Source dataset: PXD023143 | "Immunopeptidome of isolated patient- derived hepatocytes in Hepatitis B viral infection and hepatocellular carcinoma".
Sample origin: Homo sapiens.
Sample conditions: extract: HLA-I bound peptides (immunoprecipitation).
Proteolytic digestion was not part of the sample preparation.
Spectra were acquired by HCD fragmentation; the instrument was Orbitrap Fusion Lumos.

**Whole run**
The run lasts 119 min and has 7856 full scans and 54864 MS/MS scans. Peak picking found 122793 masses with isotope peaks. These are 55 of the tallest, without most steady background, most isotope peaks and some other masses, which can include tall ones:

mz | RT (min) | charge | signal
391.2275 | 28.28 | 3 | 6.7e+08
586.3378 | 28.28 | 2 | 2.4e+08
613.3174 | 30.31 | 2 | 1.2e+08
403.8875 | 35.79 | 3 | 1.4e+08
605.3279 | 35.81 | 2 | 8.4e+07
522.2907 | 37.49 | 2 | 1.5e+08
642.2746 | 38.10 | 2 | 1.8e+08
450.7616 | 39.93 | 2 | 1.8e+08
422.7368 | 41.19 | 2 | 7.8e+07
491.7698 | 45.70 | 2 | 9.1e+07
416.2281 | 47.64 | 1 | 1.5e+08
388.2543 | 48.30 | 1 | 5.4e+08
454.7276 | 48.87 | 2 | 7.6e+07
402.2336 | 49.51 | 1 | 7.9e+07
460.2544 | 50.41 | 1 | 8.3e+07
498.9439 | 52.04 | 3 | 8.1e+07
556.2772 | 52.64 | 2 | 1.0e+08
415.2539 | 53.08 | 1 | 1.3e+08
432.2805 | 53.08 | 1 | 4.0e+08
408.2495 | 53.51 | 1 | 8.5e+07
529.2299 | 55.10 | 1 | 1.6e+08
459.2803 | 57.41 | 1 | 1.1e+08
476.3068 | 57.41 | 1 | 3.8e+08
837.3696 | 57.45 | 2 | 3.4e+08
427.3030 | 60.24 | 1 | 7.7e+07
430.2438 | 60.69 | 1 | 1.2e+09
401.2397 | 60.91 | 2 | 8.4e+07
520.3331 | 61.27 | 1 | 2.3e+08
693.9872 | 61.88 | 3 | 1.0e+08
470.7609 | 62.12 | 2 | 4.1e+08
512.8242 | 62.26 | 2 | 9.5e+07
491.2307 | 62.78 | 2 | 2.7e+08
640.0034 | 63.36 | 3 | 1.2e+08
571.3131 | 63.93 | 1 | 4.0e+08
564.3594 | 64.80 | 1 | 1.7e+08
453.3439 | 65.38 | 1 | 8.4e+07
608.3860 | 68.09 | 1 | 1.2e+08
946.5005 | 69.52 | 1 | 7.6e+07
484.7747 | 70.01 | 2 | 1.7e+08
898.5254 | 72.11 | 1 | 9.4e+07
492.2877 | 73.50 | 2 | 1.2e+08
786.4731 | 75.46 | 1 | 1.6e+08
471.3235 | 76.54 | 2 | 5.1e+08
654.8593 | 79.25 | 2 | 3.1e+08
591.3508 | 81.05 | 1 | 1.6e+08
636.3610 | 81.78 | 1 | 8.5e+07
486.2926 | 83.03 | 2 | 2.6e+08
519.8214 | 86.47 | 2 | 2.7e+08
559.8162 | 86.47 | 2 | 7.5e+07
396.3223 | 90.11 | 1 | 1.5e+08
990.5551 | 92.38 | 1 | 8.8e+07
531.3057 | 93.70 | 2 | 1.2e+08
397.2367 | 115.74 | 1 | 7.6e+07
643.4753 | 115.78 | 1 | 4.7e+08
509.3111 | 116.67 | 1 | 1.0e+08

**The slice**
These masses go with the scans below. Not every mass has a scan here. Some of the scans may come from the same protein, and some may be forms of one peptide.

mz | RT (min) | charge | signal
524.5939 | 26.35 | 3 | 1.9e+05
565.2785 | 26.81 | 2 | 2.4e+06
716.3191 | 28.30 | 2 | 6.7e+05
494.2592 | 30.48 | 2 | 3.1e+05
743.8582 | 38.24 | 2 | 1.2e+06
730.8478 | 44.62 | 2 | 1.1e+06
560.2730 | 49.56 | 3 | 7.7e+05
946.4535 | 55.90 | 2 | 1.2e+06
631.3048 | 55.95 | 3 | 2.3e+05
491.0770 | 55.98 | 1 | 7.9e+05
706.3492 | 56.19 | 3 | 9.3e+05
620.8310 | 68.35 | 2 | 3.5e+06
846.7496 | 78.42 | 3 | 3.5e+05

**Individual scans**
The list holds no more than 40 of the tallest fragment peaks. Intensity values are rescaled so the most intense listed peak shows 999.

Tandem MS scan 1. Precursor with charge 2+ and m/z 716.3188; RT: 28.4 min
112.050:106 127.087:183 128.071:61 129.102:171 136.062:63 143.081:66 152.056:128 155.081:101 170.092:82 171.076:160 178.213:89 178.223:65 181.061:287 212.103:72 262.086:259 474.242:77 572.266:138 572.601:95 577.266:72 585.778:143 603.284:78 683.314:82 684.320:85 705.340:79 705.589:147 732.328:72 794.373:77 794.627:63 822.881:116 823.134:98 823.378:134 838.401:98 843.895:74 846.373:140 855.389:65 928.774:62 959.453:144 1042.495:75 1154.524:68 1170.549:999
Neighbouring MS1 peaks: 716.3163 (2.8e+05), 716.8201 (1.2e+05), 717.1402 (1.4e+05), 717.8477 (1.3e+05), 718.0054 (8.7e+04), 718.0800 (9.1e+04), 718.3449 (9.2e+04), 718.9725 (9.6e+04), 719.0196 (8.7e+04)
Proposed peptide: NM(+15.99)PNLNEEQRNG [0.99]
From: Immunoglobulin G-binding protein A (spa, P38507, Staphylococcus aureus), a common contaminant
Peak assignments: 1170.549 = y10 | 262.086 = b2 | 959.453 = y8 | 585.778 = y10²⁺ | 846.373 = y7 | 684.320 = precursor-CH4SO²⁺ | 603.284 = y5 | 474.242 = y4 | 577.266 = y10-NH3²⁺ | 732.328 = y6

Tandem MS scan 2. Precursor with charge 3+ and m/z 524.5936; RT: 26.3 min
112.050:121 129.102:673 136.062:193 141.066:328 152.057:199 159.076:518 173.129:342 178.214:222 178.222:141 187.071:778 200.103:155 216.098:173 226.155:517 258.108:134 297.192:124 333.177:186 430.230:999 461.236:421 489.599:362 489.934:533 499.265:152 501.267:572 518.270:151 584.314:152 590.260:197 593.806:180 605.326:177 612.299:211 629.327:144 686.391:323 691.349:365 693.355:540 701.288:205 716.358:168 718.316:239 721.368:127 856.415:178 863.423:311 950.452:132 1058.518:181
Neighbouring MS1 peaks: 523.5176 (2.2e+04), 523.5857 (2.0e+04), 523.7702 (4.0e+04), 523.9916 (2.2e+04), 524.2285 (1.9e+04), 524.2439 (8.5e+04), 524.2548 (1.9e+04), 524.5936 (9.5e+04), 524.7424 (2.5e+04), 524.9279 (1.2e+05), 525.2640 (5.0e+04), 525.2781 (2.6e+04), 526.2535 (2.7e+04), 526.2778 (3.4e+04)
Proposed peptide: GEAQKLNDSQAPKAD [0.99]
From: Immunoglobulin G-binding protein A (spa, P38507, Staphylococcus aureus), a common contaminant
Peak assignments: 430.230 = y4 | 187.071 = b2 | 501.267 = y5 | 693.355 = y13²⁺ | 159.076 = a2 | 226.155 = internal-PK | 612.299 = y6-NH3 | 333.177 = y3 | 1058.518 = y10 | 593.806 = y11²⁺ | 856.415 = b8 | 216.098 = internal-SQ | 716.358 = y7 | 200.103 = internal-AQ | 629.327 = y6 | 258.108 = b3 | 297.192 = internal-APK

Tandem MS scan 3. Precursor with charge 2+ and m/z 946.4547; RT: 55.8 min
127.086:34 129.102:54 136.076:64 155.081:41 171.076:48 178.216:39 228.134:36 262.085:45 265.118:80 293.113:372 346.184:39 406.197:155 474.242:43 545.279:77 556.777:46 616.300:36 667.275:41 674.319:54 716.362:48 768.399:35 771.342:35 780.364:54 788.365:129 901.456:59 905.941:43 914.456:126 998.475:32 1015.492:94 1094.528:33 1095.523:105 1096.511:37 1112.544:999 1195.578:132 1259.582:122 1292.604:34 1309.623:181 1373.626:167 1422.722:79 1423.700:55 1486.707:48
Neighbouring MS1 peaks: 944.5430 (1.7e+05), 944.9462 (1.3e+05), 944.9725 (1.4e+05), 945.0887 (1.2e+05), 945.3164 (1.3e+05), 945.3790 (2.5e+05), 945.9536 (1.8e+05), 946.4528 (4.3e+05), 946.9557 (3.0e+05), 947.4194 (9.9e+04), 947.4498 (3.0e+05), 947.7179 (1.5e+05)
Proposed peptide: YEILNM(+15.99)PNLNEEQRN-(-0.98) [0.99]
From: Immunoglobulin G-binding protein A (spa, P38507, Staphylococcus aureus), a common contaminant
Peak assignments: 1112.544 = y9 | 293.113 = b2 | 1309.623 = y11-CH4SO | 1373.626 = y11 | 406.197 = b3 | 1195.578 = y10-CH4SO | 788.365 = y6 | 914.456 = precursor-CH4SO²⁺ | 1259.582 = y10 | 1095.523 = y9-NH3 | 1015.492 = y8 | 265.118 = a2 | 545.279 = y4 | 136.076 = immonium Y | 901.456 = y7 | 674.319 = y5 | 780.364 = b6 | 1486.707 = y12 | 716.362 = b6-CH4SO | 556.777 = y9²⁺ | 262.085 = internal-NM(+15.99) | 228.134 = internal-LN | 616.300 = b5-NH3 | 771.342 = y6-NH3 | 1094.528 = y9-H2O

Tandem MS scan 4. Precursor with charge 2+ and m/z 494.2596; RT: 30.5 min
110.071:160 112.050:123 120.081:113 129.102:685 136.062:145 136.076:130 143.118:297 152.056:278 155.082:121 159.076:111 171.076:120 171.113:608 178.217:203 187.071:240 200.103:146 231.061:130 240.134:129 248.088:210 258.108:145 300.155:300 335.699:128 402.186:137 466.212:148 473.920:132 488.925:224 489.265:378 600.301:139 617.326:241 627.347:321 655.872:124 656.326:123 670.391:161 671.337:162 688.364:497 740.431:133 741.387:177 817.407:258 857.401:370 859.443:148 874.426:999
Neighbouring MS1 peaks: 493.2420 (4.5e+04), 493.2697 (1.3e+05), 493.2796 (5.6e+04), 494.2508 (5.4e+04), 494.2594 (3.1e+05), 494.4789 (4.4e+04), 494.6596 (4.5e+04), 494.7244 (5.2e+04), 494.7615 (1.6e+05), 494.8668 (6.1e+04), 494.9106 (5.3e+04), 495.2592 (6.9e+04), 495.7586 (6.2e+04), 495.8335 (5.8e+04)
Proposed peptide: LGEAQKLND [0.99]
From: Immunoglobulin G-binding protein A (spa, P38507, Staphylococcus aureus), a common contaminant
Peak assignments: 874.426 = y8 | 171.113 = b2 | 688.364 = y6 | 489.265 = y4 | 857.401 = y8-NH3 | 627.347 = b6 | 300.155 = b3 | 143.118 = a2 | 817.407 = y7 | 617.326 = y5 | 187.071 = internal-GE | 248.088 = y2 | 671.337 = y6-NH3 | 200.103 = internal-AQ | 258.108 = internal-GEA | 600.301 = y5-NH3 | 740.431 = b7 | 231.061 = y2-NH3 | 159.076 = internal-GE-CO

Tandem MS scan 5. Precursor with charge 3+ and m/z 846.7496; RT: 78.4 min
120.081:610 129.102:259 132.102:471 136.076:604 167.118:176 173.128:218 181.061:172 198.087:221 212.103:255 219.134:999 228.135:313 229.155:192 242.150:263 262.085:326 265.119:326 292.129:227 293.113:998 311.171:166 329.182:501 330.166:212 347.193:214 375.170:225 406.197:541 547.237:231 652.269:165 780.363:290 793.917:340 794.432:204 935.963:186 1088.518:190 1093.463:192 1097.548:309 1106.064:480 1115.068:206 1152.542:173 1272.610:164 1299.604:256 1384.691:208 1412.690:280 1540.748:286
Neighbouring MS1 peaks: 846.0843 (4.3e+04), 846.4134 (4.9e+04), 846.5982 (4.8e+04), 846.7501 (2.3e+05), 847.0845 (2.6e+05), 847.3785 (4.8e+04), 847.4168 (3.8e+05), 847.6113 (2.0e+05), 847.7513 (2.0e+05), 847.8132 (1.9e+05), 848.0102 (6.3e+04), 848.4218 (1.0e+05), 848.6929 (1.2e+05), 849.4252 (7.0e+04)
Compared with scan 3, this peptide measures about 646.33 Da heavier. The peaks in common include scan 3's b2, b3 and b6.
Proposed peptide: YEILNM(+15.99)PNLNEEQRNGFIQSL [0.90]
From: Immunoglobulin G-binding protein A (spa, P38507, Staphylococcus aureus), a common contaminant
Peak assignments: 219.134 = y2 | 293.113 = b2 | 120.081 = immonium F | 136.076 = immonium Y | 406.197 = b3 | 329.182 = y3-H2O | 132.102 = y1 | 265.119 = a2 | 262.085 = internal-NM(+15.99) | 228.135 = internal-LN | 780.363 = b6 | 242.150 = internal-IQ | 212.103 = internal-PN | 375.170 = internal-LNM(+15.99) | 347.193 = y3 | 330.166 = y3-NH3

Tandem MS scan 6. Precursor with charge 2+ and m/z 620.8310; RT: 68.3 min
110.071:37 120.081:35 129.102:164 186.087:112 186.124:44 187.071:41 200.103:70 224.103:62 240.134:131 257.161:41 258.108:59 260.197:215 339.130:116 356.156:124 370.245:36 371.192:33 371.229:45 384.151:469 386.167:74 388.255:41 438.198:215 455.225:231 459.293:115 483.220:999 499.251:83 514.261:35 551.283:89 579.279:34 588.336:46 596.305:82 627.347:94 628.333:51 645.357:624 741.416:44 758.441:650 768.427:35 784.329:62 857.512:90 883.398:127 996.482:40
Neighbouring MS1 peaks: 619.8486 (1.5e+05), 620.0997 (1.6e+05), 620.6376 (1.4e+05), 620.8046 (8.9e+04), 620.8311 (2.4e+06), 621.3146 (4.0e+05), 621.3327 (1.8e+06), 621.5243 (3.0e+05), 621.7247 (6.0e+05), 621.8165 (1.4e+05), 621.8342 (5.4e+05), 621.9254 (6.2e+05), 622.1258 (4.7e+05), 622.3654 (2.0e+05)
Proposed peptide: (-17.03)-QSANVLGEAQKL [0.99]
From: Immunoglobulin G-binding protein A (spa, P38507, Staphylococcus aureus), a common contaminant
Peak assignments: 483.220 = b5 | 758.441 = y7 | 645.357 = y6 | 384.151 = b4 | 455.225 = a5 | 260.197 = y2 | 356.156 = a4 | 459.293 = y4 | 186.087 = internal-AN | 627.347 = y6-H2O | 857.512 = y8 | 596.305 = b6 | 386.167 = internal-GEAQ | 200.103 = internal-AQ | 258.108 = internal-GEA | 628.333 = y6-NH3 | 588.336 = y5 | 371.229 = y3-NH3 | 741.416 = y7-NH3 | 187.071 = internal-GE | 257.161 = internal-QK | 388.255 = y3 | 370.245 = y3-H2O | 579.279 = b6-NH3 | 371.192 = internal-LGEA

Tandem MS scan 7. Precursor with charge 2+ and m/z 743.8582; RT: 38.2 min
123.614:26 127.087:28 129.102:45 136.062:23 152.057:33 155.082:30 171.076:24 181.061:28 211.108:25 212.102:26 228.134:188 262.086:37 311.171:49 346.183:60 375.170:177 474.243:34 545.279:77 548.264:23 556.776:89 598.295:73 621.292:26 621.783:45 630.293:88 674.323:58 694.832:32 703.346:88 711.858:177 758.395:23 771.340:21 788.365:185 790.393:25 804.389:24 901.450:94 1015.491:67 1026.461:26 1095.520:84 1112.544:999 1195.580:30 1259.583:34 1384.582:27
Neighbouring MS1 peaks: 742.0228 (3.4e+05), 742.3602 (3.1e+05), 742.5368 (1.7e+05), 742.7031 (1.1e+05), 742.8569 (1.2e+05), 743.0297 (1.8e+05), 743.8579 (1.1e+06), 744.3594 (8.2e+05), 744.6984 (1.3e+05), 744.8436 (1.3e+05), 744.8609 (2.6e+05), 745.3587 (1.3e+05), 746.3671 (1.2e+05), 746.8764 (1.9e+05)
Against scan 3, the neutral mass is about 405.19 Da lighter. Shared peaks include that scan's y4, y5, y6, y7, y8, y9, y9²⁺ and y10. Shifted by that mass: that scan's b6 to 375.170 (b3 here).
Proposed peptide: LNM(+15.99)PNLNEEQRN-(-0.98) [0.99]
From: Immunoglobulin G-binding protein A (spa, P38507, Staphylococcus aureus), a common contaminant
Peak assignments: 1112.544 = y9 | 228.134 = b2 | 788.365 = y6 | 711.858 = precursor-CH4SO²⁺ | 375.170 = b3 | 901.450 = y7 | 556.776 = y9²⁺ | 630.293 = y10²⁺ | 1095.520 = y9-NH3 | 545.279 = y4 | 598.295 = y10-CH4SO²⁺ | 1015.491 = y8 | 674.323 = y5 | 311.171 = b3-CH4SO | 621.783 = y10-NH3²⁺ | 262.086 = internal-NM(+15.99) | 1259.583 = y10 | 1195.580 = y10-CH4SO | 621.292 = y10-H2O²⁺ | 212.102 = internal-PN | 211.108 = b2-NH3 | 548.264 = y9-NH3²⁺ | 771.340 = y6-NH3

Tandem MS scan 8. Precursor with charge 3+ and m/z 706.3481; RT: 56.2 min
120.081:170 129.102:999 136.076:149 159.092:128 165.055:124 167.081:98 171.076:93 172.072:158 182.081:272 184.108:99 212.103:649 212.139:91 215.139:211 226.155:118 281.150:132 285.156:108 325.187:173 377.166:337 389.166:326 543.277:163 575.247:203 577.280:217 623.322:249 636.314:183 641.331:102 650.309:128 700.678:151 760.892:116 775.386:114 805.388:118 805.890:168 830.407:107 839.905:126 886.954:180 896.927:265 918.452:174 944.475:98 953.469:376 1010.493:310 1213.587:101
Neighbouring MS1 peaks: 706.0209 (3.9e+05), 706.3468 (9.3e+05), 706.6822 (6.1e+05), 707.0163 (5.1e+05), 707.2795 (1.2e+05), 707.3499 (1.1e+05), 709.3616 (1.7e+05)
Proposed peptide: PNLNEEQRNGFIQSLKDD [0.90]
From: Immunoglobulin G-binding protein A (spa, P38507, Staphylococcus aureus), a common contaminant
Peak assignments: 212.103 = b2 | 953.469 = y16²⁺ | 377.166 = y3 | 1010.493 = y17²⁺ | 896.927 = y15²⁺ | 577.280 = y5 | 325.187 = b3 | 120.081 = immonium F | 805.890 = b14-H2O²⁺ 13C | 172.072 = internal-NG | 700.678 = precursor-NH3³⁺ | 650.309 = b11²⁺ | 839.905 = y14²⁺ | 805.388 = b14-H2O²⁺ | 775.386 = y13²⁺ | 184.108 = a2

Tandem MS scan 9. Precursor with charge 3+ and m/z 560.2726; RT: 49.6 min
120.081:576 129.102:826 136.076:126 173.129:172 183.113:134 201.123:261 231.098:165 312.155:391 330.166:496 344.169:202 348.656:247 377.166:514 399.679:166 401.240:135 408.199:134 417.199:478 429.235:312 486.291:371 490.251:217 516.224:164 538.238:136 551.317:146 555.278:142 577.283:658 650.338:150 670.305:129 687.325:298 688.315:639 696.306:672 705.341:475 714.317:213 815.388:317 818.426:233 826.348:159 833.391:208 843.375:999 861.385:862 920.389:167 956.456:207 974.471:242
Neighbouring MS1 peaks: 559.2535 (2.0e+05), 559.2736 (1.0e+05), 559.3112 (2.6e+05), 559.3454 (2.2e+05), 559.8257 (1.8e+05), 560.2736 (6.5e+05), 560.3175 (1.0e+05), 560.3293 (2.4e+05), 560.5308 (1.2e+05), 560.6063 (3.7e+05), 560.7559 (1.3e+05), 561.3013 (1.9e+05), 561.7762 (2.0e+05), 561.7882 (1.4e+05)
Proposed peptide: EEQRNGFIQSLKDD [0.90]
From: Immunoglobulin G-binding protein A (spa, P38507, Staphylococcus aureus), a common contaminant
Peak assignments: 843.375 = b7-H2O | 861.385 = b7 | 696.306 = b6-H2O | 577.283 = y5 | 688.315 = y6-NH3 | 120.081 = immonium F | 377.166 = y3 | 705.341 = y6 | 687.325 = y6-H2O | 201.123 = internal-SL | 348.656 = b6-H2O²⁺ | 974.471 = b8 | 818.426 = y7 | 490.251 = y4 | 714.317 = b6 | 833.391 = a7 | 956.456 = b8-H2O | 344.169 = y6-H2O²⁺ | 173.129 = internal-SL-CO | 231.098 = a2 | 183.113 = internal-SL-H2O

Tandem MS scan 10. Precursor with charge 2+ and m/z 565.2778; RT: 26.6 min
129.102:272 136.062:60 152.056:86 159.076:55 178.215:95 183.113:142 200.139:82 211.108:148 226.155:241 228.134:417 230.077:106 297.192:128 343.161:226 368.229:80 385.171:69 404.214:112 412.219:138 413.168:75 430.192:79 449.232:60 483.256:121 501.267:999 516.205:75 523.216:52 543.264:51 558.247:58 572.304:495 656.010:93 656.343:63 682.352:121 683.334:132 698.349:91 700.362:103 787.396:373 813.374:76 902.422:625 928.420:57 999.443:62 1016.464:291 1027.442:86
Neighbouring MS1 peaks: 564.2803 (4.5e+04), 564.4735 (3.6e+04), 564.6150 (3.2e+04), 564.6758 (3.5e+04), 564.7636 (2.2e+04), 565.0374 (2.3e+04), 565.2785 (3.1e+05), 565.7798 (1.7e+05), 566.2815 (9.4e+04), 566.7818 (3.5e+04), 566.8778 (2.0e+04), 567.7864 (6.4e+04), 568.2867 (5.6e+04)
Proposed peptide: LNDSQAPKADA [0.99]
From: Immunoglobulin G-binding protein A (spa, P38507, Staphylococcus aureus), a common contaminant
Peak assignments: 501.267 = y5 | 902.422 = y9 | 572.304 = y6 | 228.134 = b2 | 787.396 = y8 | 1016.464 = y10 | 226.155 = internal-PK | 343.161 = b3 | 211.108 = b2-NH3 | 412.219 = internal-PKAD | 683.334 = y7-NH3 | 297.192 = internal-APK | 682.352 = y7-H2O | 483.256 = y5-H2O | 404.214 = y4 | 230.077 = internal-ND | 700.362 = y7 | 200.139 = a2 | 368.229 = internal-APKA | 430.192 = b4 | 413.168 = b4-NH3 | 999.443 = y10-NH3 | 558.247 = b5

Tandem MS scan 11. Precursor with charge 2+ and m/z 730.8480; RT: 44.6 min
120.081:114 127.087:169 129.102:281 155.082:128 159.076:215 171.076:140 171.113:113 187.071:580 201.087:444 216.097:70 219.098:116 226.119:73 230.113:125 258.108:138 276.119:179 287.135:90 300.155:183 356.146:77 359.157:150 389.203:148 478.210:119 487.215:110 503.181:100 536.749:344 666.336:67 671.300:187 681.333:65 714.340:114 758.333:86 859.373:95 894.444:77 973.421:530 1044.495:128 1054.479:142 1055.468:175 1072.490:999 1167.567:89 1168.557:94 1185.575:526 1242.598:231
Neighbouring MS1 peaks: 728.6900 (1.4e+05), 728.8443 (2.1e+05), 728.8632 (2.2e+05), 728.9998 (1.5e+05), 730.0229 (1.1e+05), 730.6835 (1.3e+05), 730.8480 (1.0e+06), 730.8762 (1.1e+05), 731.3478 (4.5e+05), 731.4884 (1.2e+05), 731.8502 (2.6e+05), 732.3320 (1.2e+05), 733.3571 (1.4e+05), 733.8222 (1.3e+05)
Proposed peptide: KDDPSQSTNVLGEA [0.99]
From: Immunoglobulin G-binding protein A (spa, P38507, Staphylococcus aureus), a common contaminant
Peak assignments: 1072.490 = b10 | 187.071 = internal-GE | 973.421 = b9 | 1185.575 = b11 | 201.087 = y2-H2O | 536.749 = b10²⁺ | 1242.598 = b12 | 159.076 = internal-GE-CO | 671.300 = b6 | 300.155 = internal-LGE | 276.119 = y3 | 1055.468 = b10-NH3 | 359.157 = b3 | 389.203 = y4 | 1054.479 = b10-H2O | 258.108 = y3-H2O | 1044.495 = a10 | 478.210 = b9-H2O²⁺ | 219.098 = y2 | 171.113 = internal-LG | 487.215 = b9²⁺ | 859.373 = b8 | 1168.557 = b11-NH3 | 1167.567 = b11-H2O | 758.333 = b7 | 226.119 = b2-H2O | 216.097 = internal-SQ

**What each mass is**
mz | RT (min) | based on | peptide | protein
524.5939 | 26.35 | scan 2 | GEAQKLNDSQAPKAD | spa of Staphylococcus aureus, a contaminant
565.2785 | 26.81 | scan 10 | LNDSQAPKADA | spa of Staphylococcus aureus, a contaminant
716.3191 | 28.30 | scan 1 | NM(+15.99)PNLNEEQRNG | spa of Staphylococcus aureus, a contaminant
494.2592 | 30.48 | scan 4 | LGEAQKLND | spa of Staphylococcus aureus, a contaminant
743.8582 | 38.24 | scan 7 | LNM(+15.99)PNLNEEQRN-(-0.98) | spa of Staphylococcus aureus, a contaminant
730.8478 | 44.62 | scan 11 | KDDPSQSTNVLGEA | spa of Staphylococcus aureus, a contaminant
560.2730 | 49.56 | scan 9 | EEQRNGFIQSLKDD | spa of Staphylococcus aureus, a contaminant
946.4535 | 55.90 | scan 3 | YEILNM(+15.99)PNLNEEQRN-(-0.98) | spa of Staphylococcus aureus, a contaminant
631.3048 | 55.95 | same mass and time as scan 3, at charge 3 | YEILNM(+15.99)PNLNEEQRN-(-0.98) | spa of Staphylococcus aureus, a contaminant
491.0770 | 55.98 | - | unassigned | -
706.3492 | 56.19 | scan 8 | PNLNEEQRNGFIQSLKDD | spa of Staphylococcus aureus, a contaminant
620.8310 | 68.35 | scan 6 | (-17.03)-QSANVLGEAQKL | spa of Staphylococcus aureus, a contaminant
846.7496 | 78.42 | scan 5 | YEILNM(+15.99)PNLNEEQRNGFIQSL | spa of Staphylococcus aureus, a contaminant

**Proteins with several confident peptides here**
- Scans 1, 2, 3, 4, 5, 6, 7, 8, 9, 10 and 11: 11 peptides of Immunoglobulin G-binding protein A (spa, P38507, Staphylococcus aureus), a common contaminant. These scans cover residues 74-95 and 109-143 of its 508 residues.